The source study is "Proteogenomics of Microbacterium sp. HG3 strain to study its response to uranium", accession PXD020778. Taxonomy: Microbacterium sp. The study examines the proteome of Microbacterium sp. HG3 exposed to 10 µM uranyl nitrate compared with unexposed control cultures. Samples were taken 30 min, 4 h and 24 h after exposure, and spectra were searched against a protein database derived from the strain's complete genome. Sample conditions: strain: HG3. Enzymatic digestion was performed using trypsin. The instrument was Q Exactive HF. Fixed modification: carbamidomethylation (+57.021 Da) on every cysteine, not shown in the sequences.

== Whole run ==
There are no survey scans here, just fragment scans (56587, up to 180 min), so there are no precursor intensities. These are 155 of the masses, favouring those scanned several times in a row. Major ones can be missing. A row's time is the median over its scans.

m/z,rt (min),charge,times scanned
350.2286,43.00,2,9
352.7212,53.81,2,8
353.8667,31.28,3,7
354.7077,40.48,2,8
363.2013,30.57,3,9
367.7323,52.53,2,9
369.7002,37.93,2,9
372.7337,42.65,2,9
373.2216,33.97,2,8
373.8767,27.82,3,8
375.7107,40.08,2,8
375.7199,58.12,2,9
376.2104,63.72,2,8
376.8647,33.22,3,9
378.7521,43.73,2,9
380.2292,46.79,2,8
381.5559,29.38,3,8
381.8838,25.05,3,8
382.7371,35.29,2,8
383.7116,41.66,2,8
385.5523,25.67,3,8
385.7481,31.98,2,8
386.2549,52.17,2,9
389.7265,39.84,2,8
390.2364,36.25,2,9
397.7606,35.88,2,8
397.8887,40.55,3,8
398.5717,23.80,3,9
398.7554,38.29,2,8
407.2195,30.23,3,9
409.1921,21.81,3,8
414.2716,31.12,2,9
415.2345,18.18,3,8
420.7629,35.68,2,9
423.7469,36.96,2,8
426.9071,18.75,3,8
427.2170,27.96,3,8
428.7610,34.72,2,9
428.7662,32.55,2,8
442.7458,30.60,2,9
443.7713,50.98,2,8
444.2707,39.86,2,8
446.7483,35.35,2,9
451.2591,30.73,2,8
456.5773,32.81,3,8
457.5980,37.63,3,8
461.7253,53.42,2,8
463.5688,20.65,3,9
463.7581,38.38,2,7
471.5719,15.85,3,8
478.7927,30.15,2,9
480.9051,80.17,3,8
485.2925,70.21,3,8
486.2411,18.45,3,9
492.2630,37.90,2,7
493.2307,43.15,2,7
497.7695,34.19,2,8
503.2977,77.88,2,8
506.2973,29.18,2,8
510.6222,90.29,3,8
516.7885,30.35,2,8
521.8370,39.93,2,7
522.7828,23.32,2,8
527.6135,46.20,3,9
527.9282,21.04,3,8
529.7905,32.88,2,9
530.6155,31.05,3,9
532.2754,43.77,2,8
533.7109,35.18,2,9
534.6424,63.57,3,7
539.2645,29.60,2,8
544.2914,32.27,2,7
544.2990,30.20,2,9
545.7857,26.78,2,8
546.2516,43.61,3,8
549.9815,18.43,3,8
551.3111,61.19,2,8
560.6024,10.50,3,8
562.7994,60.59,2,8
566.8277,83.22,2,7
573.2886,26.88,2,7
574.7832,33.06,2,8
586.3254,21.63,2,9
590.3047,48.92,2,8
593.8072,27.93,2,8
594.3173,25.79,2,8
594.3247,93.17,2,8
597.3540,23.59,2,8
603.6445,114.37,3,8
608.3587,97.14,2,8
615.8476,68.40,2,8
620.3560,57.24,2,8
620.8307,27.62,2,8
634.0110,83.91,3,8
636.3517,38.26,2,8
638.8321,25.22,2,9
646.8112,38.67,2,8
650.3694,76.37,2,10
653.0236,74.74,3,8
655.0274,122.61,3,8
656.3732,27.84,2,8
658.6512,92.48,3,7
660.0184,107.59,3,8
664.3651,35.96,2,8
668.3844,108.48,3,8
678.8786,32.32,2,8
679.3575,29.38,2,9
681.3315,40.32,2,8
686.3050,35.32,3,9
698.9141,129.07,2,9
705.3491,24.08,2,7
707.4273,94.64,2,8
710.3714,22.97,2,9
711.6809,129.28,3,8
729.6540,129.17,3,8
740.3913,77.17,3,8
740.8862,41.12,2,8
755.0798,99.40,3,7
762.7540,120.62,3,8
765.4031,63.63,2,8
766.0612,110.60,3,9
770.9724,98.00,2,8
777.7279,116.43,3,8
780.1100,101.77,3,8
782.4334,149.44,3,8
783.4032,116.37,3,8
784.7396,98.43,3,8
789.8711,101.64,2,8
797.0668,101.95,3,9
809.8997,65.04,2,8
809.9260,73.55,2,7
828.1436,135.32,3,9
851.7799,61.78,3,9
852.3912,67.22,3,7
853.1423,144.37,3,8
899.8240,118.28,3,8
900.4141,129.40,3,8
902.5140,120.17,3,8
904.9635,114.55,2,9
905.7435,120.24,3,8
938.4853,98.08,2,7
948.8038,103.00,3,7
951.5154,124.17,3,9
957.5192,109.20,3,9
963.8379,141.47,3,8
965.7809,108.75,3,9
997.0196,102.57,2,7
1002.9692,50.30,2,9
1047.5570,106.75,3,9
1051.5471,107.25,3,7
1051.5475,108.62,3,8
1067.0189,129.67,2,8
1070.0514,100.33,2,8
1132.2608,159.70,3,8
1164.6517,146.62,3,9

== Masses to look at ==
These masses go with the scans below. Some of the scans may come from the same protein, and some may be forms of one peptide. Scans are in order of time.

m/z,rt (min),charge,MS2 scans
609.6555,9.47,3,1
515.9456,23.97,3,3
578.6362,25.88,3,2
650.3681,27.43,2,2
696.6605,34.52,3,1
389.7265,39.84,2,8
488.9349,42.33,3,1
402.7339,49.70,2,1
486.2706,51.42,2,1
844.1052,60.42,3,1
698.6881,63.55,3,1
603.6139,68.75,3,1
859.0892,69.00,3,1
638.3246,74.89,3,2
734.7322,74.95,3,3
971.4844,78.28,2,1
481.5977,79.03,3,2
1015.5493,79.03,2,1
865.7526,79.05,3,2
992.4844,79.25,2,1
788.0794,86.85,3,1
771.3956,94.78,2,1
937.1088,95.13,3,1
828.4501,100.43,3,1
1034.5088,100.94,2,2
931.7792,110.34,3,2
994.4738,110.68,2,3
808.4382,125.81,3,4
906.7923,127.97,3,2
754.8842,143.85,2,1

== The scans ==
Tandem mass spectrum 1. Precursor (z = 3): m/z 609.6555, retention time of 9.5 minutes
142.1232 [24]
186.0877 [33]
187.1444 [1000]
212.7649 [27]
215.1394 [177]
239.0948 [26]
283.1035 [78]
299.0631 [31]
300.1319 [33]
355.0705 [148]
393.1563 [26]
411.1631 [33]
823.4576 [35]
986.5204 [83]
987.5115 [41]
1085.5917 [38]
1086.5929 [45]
ID: TIENGQVVYSRPHQAK
Conf.: 90%
Could also be: none
Annotated peaks: a2 187.14; b2 215.14; y8 986.52; y9 13C 1086.59; y9 1085.59; y7 823.46; GQ internal 186.09; NGQ internal 300.13

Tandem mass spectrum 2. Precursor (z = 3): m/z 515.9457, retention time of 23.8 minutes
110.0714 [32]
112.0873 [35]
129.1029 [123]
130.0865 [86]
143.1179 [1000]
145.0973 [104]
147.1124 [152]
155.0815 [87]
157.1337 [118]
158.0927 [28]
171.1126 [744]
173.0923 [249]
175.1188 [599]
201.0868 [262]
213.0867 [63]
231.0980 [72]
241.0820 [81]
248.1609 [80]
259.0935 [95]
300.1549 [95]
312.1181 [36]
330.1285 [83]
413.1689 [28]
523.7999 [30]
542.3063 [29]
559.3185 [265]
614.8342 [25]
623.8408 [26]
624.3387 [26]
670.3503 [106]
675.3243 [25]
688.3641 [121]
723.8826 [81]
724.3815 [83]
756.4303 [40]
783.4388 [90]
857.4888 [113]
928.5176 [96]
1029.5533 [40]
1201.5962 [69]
ID: VAEEATATTLRVER
Conf.: 90%
Could also be: none
Annotated peaks: a2 143.12; b2 171.11; y1 175.12; y10^2+ 559.32; AE internal 201.09; AT internal 173.09; y12^2+ 688.36; y7-NH3 857.49; AT-CO internal 145.10; y8-NH3 928.52; EE internal 259.09; b3 300.15; AT-H2O internal 155.08; AEE internal 330.13; y13^2+ 13C 724.38; y13^2+ 723.88; EE-H2O internal 241.08; EE-CO internal 231.10; y6-NH3 756.43; AEE-H2O internal 312.12; imm. R-NH3 112.09; y9^2+ 523.80; y4-NH3 542.31; y1-NH3 158.09; y11^2+ 13C 624.34; y11^2+ 623.84; y11-H2O^2+ 614.83

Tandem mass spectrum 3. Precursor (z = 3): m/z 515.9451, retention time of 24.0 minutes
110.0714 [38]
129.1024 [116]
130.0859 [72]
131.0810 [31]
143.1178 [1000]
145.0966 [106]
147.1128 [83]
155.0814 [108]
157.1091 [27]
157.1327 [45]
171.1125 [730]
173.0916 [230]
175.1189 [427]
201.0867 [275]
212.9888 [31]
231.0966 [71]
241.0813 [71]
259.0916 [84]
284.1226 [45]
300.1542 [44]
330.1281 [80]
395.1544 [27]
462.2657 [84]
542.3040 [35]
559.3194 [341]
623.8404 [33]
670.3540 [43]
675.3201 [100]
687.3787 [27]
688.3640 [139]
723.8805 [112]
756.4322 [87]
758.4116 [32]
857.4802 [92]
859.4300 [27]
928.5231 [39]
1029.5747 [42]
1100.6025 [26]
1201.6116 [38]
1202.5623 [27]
The same precursor as scan 2 and at about the same time. Shared peaks include scan 2's b2, b3, y1, y10^2+, y11^2+, y12^2+ and y13^2+.
ID: VAEEATATTLRVER
Conf.: 90%
Could also be: none
Annotated peaks: a2 143.12; b2 171.11; y1 175.12; y10^2+ 559.32; AE internal 201.09; AT internal 173.09; y12^2+ 688.36; y13^2+ 723.88; AT-H2O internal 155.08; AT-CO internal 145.10; y7-NH3 857.48; y6-NH3 756.43; EE internal 259.09; AEE internal 330.13; EE-CO internal 231.10; EE-H2O internal 241.08; b3 300.15; y9-NH3 1029.57; y8-NH3 928.52; y4-NH3 542.30; y11^2+ 623.84; y1-H2O 157.11; y10-NH3 1100.60

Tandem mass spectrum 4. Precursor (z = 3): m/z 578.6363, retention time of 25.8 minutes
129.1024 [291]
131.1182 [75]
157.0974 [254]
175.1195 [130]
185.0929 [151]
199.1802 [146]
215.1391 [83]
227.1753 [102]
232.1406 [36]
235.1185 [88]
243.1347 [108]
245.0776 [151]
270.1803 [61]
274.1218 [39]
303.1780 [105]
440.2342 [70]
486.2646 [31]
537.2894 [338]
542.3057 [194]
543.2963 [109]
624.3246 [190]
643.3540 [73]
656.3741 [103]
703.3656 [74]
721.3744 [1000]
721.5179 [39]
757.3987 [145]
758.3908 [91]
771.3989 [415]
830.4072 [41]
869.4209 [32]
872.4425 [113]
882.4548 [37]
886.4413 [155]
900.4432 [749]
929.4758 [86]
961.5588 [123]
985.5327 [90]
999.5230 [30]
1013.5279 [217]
ID: VRTEGIDELPSPHAGR
Conf.: 99%
Could also be: none
Annotated peaks: y7 721.37; b8 900.44; b7 771.40; y5 537.29; PS-CO internal 157.10; b9 1013.53; y6 624.32; PS internal 185.09; DE internal 245.08; y1 175.12; a8 872.44; EL internal 243.13; y3 303.18; b6 656.37; a9 985.53; PH internal 235.12; EL-CO internal 215.14; y7-H2O 703.37; y4 440.23; y2 232.14; b4 486.26

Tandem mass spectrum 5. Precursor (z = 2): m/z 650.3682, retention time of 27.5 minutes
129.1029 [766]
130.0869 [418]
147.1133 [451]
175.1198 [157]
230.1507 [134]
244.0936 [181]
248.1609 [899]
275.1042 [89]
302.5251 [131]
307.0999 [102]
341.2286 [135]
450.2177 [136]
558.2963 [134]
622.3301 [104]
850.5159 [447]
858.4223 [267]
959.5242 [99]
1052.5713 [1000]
ID: ALRPLIADSDTK
Conf.: 90%
Could also be: none
Annotated peaks: b10 1052.57; y2 248.16; y1-H2O 129.10; y1 147.11; b8 850.52; y1-NH3 130.09; y4 450.22; b3 341.23; y10^2+ 558.30; y2-H2O 230.15

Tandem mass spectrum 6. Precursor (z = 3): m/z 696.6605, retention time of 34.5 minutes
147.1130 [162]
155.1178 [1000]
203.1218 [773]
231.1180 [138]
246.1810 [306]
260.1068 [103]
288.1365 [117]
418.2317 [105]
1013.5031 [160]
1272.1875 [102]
ID: VMGAADDAGSSLSGAGSHVGDVK
Conf.: 90%
Could also be: none
Annotated peaks: a2 203.12; y2 246.18; y1 147.11; y11 1013.50; b2 231.12; b3 288.14; y4 418.23; MGA internal 260.11

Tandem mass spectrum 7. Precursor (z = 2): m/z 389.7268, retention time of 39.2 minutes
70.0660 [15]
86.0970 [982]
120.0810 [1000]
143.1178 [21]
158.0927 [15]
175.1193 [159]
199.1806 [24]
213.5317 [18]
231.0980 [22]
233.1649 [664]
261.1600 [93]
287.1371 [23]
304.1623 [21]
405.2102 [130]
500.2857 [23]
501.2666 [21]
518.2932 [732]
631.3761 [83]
ID: FIGSLNK
Conf.: 95%
Could also be: none
Annotated peaks: imm. F 120.08; imm. L/I 86.10; b5 518.29; a2 233.16; b4 405.21; b2 261.16; y6 631.38; b5-H2O 500.29; y5-NH3 501.27

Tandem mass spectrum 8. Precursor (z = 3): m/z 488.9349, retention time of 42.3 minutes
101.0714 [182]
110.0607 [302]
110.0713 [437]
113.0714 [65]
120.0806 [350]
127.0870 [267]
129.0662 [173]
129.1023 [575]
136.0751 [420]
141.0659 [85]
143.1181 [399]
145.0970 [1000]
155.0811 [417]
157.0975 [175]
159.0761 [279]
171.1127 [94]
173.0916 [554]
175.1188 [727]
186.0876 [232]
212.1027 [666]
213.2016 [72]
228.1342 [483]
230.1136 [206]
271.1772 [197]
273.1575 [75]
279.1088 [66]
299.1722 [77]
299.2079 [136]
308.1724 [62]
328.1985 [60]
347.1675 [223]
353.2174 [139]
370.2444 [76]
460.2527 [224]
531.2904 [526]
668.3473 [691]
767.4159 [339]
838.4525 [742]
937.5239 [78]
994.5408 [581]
ID: ATGAGLGVAVHAIGDR
Conf.: 99%
Could also be: none
Annotated peaks: a2 145.10; y8 838.45; y1 175.12; y6 668.35; b3-H2O 212.10; y10 994.54; GV-CO internal 129.10; b2 173.09; y5 531.29; GLG internal 228.13; imm. H 110.07; b2-H2O 155.08; GL-CO internal 143.12; y7 767.42; TG internal 159.08; GAG internal 186.09; y4 460.25; y3 347.17; b3 230.11; GA-CO internal 101.07; GV internal 157.10; GA internal 129.07; GL internal 171.11; TG-H2O internal 141.07; y9 937.52; GAGL internal 299.17; AVH internal 308.17

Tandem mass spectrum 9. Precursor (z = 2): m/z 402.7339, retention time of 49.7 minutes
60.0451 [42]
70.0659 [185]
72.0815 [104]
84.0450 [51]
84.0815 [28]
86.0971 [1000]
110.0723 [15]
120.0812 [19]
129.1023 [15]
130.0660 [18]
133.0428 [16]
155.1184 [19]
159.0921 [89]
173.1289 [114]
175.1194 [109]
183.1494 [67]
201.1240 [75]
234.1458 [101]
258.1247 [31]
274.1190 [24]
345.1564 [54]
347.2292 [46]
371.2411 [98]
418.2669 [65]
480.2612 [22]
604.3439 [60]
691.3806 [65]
ID: LSWALSK
Conf.: 99%
Could also be: none
Annotated peaks: imm. L/I 86.10; a2 173.13; y2 234.15; imm. W 159.09; b2 201.12; y4 418.27; y6 691.38; y5 604.34; SWA internal 345.16; y3 347.23; imm. S 60.05; WA internal 258.12; imm. K-NH3 84.08; SW internal 274.12; y1-H2O 129.10

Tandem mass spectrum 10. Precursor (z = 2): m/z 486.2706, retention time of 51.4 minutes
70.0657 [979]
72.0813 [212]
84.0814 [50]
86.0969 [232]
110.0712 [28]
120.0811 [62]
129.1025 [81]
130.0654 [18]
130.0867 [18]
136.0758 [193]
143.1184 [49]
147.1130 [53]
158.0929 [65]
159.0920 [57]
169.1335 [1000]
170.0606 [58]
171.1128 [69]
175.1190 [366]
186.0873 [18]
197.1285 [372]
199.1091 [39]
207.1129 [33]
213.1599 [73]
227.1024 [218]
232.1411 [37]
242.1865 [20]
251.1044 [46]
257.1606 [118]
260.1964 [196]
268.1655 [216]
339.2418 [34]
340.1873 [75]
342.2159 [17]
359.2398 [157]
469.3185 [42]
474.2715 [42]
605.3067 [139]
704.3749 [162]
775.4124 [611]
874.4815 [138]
ID: PVAVMDALR
Conf.: 90%
Could also be: none
Annotated peaks: a2 169.13; imm. P 70.07; y7 775.41; b2 197.13; y1 175.12; imm. L/I 86.10; b3 268.17; imm. V 72.08; y6 704.37; y3 359.24; y5 605.31; y8 874.48; VA internal 171.11; y1-NH3 158.09; VA-CO internal 143.12; y4 474.27; y3-NH3 342.22

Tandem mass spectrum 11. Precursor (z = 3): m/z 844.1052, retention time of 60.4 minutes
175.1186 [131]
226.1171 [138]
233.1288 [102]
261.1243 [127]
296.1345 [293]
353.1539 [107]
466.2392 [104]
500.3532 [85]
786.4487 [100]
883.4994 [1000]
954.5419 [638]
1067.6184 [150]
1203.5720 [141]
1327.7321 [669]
ID: TGHGIGVSVHEEPYIAPGNDLVLR
Conf.: 90%
Could also be: none
Annotated peaks: y8 883.50; y12 1327.73; y9 954.54; b3 296.13; y10 1067.62; b12 1203.57; APG internal 226.12; y1 175.12; PY internal 261.12; b4 353.15; b5 466.24; PY-CO internal 233.13; y7 786.45; y4 500.35

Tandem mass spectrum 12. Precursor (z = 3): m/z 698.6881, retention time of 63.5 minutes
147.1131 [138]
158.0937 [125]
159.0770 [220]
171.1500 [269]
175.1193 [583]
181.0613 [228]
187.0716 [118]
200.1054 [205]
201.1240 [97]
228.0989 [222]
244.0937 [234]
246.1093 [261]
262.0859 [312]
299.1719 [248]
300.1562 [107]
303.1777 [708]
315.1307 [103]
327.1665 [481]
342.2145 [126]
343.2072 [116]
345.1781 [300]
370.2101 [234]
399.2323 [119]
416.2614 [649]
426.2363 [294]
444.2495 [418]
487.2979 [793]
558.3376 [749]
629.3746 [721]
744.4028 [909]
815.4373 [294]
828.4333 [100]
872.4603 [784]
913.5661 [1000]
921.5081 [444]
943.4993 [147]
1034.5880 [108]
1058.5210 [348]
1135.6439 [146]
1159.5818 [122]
ID: TGSVVVGYTATDAGADAAALGAR
Conf.: 99%
Could also be: none
Annotated peaks: y8 744.40; y5 487.30; y10 872.46; y6 558.34; y7 629.37; y3 303.18; y4 416.26; y1 175.12; b4-H2O 327.17; b5 444.25; y12 1058.52; b4 345.18; y9 815.44; b5-H2O 426.24; b3 246.11; DAG internal 244.09; b3-H2O 228.10; b2 159.08; AGA internal 200.11; y11 943.50; y1-NH3 158.09; y13 1159.58; y4-NH3 399.23; DA internal 187.07; DAGA internal 315.13

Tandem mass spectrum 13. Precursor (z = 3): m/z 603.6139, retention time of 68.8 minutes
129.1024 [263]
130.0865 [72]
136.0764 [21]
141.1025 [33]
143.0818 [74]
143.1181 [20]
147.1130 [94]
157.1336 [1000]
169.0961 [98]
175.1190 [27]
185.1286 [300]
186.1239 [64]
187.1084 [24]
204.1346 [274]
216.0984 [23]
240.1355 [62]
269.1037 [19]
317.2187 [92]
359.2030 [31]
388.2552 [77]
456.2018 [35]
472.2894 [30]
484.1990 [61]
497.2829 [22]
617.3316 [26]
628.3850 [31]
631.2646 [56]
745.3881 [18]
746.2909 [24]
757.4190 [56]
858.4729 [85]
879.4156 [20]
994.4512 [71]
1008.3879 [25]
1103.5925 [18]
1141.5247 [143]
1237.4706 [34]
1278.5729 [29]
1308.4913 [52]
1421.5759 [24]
ID: ALAGSMHFDFDNDALGK
Conf.: 99%
Could also be: none
Annotated peaks: a2 157.13; b2 185.13; y2 204.13; y1-H2O 129.10; y10 1141.52; y1 147.11; y3 317.22; y4 388.26; y1-NH3 130.09; y9 994.45; y2-H2O 186.12; y11 1278.57; y6 617.33; y2-NH3 187.11; b13 1421.58; AGS internal 216.10; y8 879.42

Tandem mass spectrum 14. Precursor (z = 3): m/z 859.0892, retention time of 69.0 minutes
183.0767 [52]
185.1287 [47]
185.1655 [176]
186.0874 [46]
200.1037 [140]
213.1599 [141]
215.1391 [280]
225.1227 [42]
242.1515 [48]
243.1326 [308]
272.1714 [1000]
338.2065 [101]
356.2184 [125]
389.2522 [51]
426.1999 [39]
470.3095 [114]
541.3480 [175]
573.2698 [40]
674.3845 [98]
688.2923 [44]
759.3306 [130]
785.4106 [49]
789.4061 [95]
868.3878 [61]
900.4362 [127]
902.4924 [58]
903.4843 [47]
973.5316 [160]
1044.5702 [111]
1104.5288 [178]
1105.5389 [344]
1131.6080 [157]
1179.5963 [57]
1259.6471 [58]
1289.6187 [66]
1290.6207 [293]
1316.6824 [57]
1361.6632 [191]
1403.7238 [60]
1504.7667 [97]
ID: AQSMAIEHPLTPAEQIVADADDPR
Conf.: 90%
Could also be: none
Annotated peaks: y2 272.17; b2 200.10; y7 759.33; b17-NH3^2+ 900.44; b8 868.39; b11 1179.60; b2-NH3 183.08; y6 688.29; y5 573.27; PAEQ internal 426.20
Likely also present: VLTSGGASAAIDGIDTLR, charge 2, m/z 858.96; its peaks: b2 213.16; y3 389.25; y6 674.38; y8 902.49; y9 973.53; y10 1044.57; y11 1131.61; y14 1316.68; y15 1403.72; y16 1504.77

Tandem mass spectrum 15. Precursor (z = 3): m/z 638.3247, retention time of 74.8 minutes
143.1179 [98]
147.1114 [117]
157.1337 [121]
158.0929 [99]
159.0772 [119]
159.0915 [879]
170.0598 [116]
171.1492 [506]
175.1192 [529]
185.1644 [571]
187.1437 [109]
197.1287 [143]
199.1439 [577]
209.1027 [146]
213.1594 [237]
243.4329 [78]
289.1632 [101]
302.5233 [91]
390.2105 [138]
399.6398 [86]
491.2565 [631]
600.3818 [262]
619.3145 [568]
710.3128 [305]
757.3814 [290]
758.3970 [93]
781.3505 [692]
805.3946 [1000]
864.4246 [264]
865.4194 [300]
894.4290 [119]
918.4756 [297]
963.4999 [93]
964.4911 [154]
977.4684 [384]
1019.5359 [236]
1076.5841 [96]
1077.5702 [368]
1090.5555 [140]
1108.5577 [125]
ID: AHGSLDEALTLWQTGSAR
Conf.: 99%
Could also be: none
Annotated peaks: y7 805.39; imm. W 159.09; b8 781.35; y5 491.26; y6 619.31; y1 175.12; b10-H2O 977.47; b7 710.31; y8 918.48; y9 1019.54; b2 209.10; b11-H2O 1090.56; y4 390.21; b11 1108.56; TG internal 159.08; b9 894.43; y1-NH3 158.09

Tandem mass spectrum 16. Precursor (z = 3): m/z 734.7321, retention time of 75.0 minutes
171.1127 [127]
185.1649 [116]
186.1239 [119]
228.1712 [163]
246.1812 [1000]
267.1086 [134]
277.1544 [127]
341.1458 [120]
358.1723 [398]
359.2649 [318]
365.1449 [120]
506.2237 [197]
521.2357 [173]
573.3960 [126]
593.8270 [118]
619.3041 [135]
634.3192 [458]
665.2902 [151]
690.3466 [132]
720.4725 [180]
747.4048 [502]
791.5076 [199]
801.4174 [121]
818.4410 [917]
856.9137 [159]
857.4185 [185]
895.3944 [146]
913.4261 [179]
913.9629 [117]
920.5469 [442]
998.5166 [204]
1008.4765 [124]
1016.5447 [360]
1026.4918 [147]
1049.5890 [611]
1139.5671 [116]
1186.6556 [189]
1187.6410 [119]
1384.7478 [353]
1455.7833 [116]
ID: KGGDYLLAPTHEEAFTLLVK
Conf.: 99%
Could also be: none
Annotated peaks: y2 246.18; b8 818.44; y9 1049.59; b7 747.40; b6 634.32; y8 920.55; b4 358.17; b10 1016.54; y12 1384.75; y3 359.26; y7 791.51; y10 1186.66; b16-H2O^2+ 13C 857.42; y6 720.47; b5 521.24; y2-H2O 228.17; b16-H2O^2+ 856.91; PTHEEA internal 665.29; HE internal 267.11; YL internal 277.15; y5 573.40; b8-NH3 801.42; b4-NH3 341.15; b2 186.12; y10^2+ 593.83; y13 1455.78

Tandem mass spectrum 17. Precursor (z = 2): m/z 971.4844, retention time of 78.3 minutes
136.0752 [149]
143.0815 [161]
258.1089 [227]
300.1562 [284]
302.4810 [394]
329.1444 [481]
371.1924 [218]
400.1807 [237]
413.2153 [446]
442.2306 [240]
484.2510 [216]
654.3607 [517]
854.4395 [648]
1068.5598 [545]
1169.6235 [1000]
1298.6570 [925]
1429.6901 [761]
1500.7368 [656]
ID: AALDAAMETTLAEGLAHEK
Conf.: 99%
Could also be: none
Annotated peaks: y11 1169.62; y12 1298.66; y13 1429.69; y14 1500.74; y8 854.44; y10 1068.56; y6 654.36; y3 413.22; ALD internal 300.16; b5 442.23; DAA internal 258.11; b4 371.19; y4 484.25; b2 143.08

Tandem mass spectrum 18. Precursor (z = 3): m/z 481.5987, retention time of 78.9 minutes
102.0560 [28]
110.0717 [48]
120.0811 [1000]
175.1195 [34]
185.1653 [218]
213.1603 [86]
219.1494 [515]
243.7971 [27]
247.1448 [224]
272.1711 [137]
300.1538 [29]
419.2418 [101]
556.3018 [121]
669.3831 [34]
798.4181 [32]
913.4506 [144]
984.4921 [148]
ID: FVVLADELHFPR
Conf.: 99%
Could also be: none
Annotated peaks: imm. F 120.08; a2 219.15; b2 247.14; VL-CO internal 185.17; y8 984.49; y7 913.45; y2 272.17; y4 556.30; y3 419.24; VL internal 213.16; imm. H 110.07; y5 669.38; y1 175.12; y6 798.42; LAD internal 300.15; imm. E 102.06

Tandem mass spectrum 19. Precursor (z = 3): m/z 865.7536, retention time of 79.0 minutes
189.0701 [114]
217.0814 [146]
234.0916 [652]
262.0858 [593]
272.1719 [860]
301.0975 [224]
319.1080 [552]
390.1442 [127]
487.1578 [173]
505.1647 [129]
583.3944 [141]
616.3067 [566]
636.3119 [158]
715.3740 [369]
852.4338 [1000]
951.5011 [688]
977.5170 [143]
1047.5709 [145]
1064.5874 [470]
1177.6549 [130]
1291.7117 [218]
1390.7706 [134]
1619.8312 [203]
ID: CTGADAEGTLNDVNLLVHVSQEPR
Conf.: 99%
Could also be: none
Annotated peaks: y7 852.43; y2 272.17; y8 951.50; a2 234.09; b2 262.09; y5 616.31; b3 319.11; y9 1064.59; y6 715.37; b3-H2O 301.10; y11 1291.71; b5-H2O 487.16; y12 1390.77; b4 390.14

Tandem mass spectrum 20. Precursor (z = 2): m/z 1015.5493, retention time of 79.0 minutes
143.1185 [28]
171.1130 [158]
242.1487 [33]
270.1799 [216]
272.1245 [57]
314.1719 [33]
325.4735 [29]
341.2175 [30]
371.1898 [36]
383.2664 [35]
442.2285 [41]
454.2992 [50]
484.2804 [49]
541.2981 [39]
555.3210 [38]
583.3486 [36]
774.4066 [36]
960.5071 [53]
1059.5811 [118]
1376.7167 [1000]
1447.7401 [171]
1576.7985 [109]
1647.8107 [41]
ID: AVVIAEAPGYVSVASEIQAR
Conf.: 90%
Could also be: none
Annotated peaks: y13 1376.72; b3 270.18; y14 1447.74; b2 171.11; y10 1059.58; y15 1576.80; AEA internal 272.12; y9 960.51; b5 454.30; y16 1647.81; EIQA internal 442.23; EIQ internal 371.19; y7 774.41; b6 583.35; b4 383.27; IQ internal 242.15; IAE internal 314.17; a2 143.12

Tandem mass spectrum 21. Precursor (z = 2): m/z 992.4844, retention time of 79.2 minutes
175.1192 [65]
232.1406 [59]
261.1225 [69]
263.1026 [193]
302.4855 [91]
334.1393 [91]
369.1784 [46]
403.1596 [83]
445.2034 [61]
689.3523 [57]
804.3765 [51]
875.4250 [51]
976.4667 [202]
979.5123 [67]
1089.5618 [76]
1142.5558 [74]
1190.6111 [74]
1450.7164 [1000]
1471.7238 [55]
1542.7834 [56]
ID: FDASLPYTLTADQETVGR
Conf.: 99%
Could also be: none
Annotated peaks: y13 1450.72; y9 976.47; b2 263.10; b3 334.14; b4-H2O 403.16; y10 1089.56; y11 1190.61; PY internal 261.12; y1 175.12; y2 232.14; y6 689.35; y7 804.38; y8 875.43

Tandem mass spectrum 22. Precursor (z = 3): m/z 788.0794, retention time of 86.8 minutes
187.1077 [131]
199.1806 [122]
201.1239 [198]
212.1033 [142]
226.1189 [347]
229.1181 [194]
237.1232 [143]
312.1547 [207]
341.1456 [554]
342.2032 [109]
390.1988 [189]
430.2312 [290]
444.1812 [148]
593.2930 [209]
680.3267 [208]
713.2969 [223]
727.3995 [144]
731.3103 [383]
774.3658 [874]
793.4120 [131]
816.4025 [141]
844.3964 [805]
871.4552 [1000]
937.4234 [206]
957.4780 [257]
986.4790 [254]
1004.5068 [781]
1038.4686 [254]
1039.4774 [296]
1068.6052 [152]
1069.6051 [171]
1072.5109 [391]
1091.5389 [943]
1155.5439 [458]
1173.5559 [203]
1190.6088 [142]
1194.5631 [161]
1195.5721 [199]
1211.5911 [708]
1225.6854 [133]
ID: no reliable match
Seems to contain ions of: RGDDWTILDTVSPNLSYGPEK, charge 3, m/z 788.38; its peaks: y4 430.23; b4 444.18; y5 593.29; y6 680.33; b6 731.31; y7 793.41; b7 844.40; b8 957.48; y9 1004.51; b9 1072.51; y10 1091.54; b10 1173.56; y11 1190.61

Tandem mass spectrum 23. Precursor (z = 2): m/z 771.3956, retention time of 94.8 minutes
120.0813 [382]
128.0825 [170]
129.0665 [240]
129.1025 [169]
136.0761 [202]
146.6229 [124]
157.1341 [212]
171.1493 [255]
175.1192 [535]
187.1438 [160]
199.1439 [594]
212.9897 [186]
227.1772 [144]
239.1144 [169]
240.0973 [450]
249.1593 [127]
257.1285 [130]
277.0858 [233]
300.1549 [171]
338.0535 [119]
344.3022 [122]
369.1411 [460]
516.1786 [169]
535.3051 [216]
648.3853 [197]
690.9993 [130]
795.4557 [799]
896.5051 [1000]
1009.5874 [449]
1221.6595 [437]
ID: QQEM[+15.9949]LTFLNVFR
Conf.: 99%
Could also be: none
Annotated peaks: y7 896.51; y6 795.46; y1 175.12; b3-NH3 369.14; b2-NH3 240.10; y8 1009.59; imm. F 120.08; EM[+15.9949] internal 277.09; y4 535.31; y5 648.39; b4-NH3 516.18; b2-H2O 239.11; b2 257.13

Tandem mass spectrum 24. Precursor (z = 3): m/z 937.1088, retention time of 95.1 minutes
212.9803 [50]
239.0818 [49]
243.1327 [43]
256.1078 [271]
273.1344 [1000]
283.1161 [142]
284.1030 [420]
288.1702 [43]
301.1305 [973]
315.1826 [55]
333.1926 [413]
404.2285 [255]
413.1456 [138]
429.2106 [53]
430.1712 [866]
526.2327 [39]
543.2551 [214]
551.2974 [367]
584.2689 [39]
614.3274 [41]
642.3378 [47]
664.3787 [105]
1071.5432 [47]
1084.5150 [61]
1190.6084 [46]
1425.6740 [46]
ID: NWELVSGERPTDEEM[+15.9949]ENLIFAWK
Conf.: 90%
Could also be: none
Annotated peaks: a2 273.13; b2 301.13; b3 430.17; b2-NH3 284.10; y2 333.19; y4 551.30; y3 404.23; b4 543.26; b2-H2O 283.12; b3-NH3 413.15; y5 664.38; y18^2+ 1084.52; y2-H2O 315.18; WEL internal 429.21; y11 1425.67; EL internal 243.13; b4-NH3 526.23

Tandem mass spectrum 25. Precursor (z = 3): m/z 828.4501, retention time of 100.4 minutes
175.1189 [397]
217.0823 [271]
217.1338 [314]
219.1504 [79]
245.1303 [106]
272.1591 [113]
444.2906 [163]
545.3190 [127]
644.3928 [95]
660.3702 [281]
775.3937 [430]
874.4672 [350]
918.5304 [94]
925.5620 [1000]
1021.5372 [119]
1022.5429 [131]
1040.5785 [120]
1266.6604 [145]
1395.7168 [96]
ID: TDLTVRPSLGPEEYPALVAIWR
Conf.: 90%
Could also be: none
Annotated peaks: y8 925.56; y1 175.12; b2 217.08; b12 1266.66; y4 545.32; b10 1040.58; b13 1395.72; y5 644.39

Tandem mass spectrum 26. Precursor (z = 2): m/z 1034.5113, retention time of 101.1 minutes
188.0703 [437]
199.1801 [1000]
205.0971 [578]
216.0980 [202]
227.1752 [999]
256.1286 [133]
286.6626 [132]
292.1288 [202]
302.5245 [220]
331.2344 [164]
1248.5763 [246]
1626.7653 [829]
ID: LLSQPSASSWFKEEVSSW
Conf.: 60%
Could also be: none
Annotated peaks: a2 199.18; b2 227.18; y14 1626.77; y1 205.10; SQ internal 216.10; y2 292.13; PSA internal 256.13

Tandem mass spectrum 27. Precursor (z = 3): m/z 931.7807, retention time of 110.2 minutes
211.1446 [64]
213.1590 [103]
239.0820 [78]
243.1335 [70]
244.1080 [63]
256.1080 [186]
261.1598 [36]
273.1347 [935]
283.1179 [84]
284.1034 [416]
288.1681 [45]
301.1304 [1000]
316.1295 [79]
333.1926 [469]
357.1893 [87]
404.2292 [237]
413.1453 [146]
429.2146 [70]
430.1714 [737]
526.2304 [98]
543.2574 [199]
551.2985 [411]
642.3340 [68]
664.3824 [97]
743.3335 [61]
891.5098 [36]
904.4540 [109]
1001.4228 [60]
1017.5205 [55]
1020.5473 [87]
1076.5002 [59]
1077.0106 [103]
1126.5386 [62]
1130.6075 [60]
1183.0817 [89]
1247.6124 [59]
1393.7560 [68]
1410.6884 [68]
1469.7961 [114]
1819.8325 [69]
Compared with scan 24, this peptide measures about 15.98 Da lighter. Shared peaks include scan 24's b2, b3, b4, y2, y3, y4 and y5. Shifted by that mass, divided by the ion's charge: that scan's y18^2+ to 1076.50.
ID: NWELVSGERPTDEEMENLIFAWK
Conf.: 90%
Could also be: none
Annotated peaks: b2 301.13; a2 273.13; b3 430.17; y2 333.19; b2-NH3 284.10; y4 551.30; y3 404.23; b4 543.26; b3-NH3 413.15; LV internal 213.16; y18^2+ 13C 1077.01; b4-NH3 526.23; y5 664.38; y8 1020.55; b2-H2O 283.12; WE internal 316.13; EL internal 243.13; WEL internal 429.21; y18^2+ 1076.50; IF internal 261.16; y7 891.51

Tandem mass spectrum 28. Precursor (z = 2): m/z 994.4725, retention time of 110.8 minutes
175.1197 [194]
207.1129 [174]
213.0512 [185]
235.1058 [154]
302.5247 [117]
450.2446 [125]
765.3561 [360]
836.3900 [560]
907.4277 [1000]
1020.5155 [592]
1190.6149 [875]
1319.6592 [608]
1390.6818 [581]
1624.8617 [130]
ID: FSESFAEGLIAAGEEFGAR
Conf.: 99%
Could also be: none
Annotated peaks: y9 907.43; y12 1190.61; y13 1319.66; y10 1020.52; y14 1390.68; y8 836.39; y7 765.36; y1 175.12; a2 207.11; b2 235.11; y4 450.24

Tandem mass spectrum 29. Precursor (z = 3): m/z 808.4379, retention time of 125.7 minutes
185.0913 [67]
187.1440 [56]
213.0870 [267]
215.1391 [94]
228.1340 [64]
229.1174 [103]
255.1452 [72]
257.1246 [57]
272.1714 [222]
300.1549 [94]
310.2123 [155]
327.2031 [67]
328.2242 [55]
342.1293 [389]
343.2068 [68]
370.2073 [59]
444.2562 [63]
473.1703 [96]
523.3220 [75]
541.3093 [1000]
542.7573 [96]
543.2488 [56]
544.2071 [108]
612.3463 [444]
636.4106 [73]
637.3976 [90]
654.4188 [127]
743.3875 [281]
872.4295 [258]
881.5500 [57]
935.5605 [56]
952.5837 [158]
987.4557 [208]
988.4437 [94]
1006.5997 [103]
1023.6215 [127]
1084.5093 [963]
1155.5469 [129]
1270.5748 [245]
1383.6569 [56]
ID: not identified

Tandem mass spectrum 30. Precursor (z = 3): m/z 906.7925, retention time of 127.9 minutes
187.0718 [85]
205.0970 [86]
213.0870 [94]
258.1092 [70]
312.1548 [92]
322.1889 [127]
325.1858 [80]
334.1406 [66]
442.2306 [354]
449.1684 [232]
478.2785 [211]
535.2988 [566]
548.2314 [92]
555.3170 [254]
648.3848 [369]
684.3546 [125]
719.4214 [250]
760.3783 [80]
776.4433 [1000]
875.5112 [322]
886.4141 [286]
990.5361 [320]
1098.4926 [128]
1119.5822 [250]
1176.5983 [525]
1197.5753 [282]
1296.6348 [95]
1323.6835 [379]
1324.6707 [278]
ID: ALADAIESDPDVVVFGEDVGALGGVFR
Conf.: 99%
Could also be: none
Annotated peaks: y8 776.44; y5 535.30; y12 1176.60; y13 1323.68; y6 648.38; b5 442.23; y9 875.51; y10 990.54; b9 886.41; b12 1197.58; b6 555.32; y7 719.42; y11 1119.58; FGED internal 449.17; y4 478.28; b11 1098.49; y2 322.19; b7 684.35; b13 1296.63; DP internal 213.09; PDV internal 312.15; FG internal 205.10; AD internal 187.07; ADA internal 258.11; FGE internal 334.14

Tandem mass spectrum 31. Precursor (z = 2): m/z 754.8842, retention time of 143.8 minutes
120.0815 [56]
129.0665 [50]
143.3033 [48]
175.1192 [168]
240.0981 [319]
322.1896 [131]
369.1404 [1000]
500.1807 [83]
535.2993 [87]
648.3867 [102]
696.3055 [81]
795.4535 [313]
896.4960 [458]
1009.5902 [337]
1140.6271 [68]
Against scan 23, this peptide measures about 33.02 Da lighter. The peaks in common include that scan's y1, y4, y5, y6, y7 and y8.
ID: [-17.0265]-QQEMLTFLNVFR
Conf.: 99%
Could also be: none
Annotated peaks: b3 369.14; y7 896.50; y8 1009.59; b2 240.10; y6 795.45; y1 175.12; y2 322.19; y5 648.39; y4 535.30; b4 500.18; b6-H2O 696.31; y9 1140.63; imm. F 120.08

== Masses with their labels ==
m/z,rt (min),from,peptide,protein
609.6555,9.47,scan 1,TIENGQVVYSRPHQAK,rpmF
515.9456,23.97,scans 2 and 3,VAEEATATTLRVER,-
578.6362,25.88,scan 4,VRTEGIDELPSPHAGR,-
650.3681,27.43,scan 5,ALRPLIADSDTK,-
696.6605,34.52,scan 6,VMGAADDAGSSLSGAGSHVGDVK,-
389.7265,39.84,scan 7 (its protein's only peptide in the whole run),FIGSLNK,Replicative DNA helicase (A0ACD4B8I9) (rests on one peptide)
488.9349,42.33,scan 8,ATGAGLGVAVHAIGDR,Amidohydrolase family protein (A0AAD3X5D4)
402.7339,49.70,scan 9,LSWALSK,Short chain dehydrogenase (A0A4Y4B860)
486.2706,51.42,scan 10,PVAVMDALR,-
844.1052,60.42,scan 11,TGHGIGVSVHEEPYIAPGNDLVLR,Aminopeptidase P family protein (A0AAD3X220)
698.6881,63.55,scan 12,TGSVVVGYTATDAGADAAALGAR,Universal stress protein (A0ACD4B3Q7)
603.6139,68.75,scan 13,ALAGSMHFDFDNDALGK,-
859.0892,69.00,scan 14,AQSMAIEHPLTPAEQIVADADDPR,-
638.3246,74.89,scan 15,AHGSLDEALTLWQTGSAR,-
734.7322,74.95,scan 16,KGGDYLLAPTHEEAFTLLVK,-
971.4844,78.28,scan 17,AALDAAMETTLAEGLAHEK,-
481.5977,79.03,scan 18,FVVLADELHFPR,-
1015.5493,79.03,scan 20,AVVIAEAPGYVSVASEIQAR,Alpha-ketoacid dehydrogenase subunit beta (A0ACD4B9E4)
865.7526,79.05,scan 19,CTGADAEGTLNDVNLLVHVSQEPR,-
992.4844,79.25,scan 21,FDASLPYTLTADQETVGR,-
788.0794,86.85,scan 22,unlabelled,-
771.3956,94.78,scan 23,QQEM[+15.9949]LTFLNVFR,-
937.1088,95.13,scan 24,NWELVSGERPTDEEM[+15.9949]ENLIFAWK,-
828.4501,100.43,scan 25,TDLTVRPSLGPEEYPALVAIWR,-
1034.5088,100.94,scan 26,LLSQPSASSWFKEEVSSW (uncertain),-
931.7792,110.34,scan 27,NWELVSGERPTDEEMENLIFAWK,-
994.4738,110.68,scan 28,FSESFAEGLIAAGEEFGAR,Universal stress protein (A0ACD4B3Q7)
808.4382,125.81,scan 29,unlabelled,-
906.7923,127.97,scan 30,ALADAIESDPDVVVFGEDVGALGGVFR,Alpha-ketoacid dehydrogenase subunit beta (A0ACD4B9E4)
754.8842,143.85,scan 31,[-17.0265]-QQEMLTFLNVFR,-

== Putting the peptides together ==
- Scans 12 and 28: 2 peptides of Universal stress protein (NMQ05_14305, A0ACD4B3Q7, Microbacterium maritypicum). These scans cover residues 2-24 and 86-104 of its 294 residues.
- Scans 20 and 30: 2 peptides of Alpha-ketoacid dehydrogenase subunit beta (NMQ05_05840, A0ACD4B9E4, Microbacterium maritypicum). These scans cover residues 28-54 and 270-289 of its 341 residues.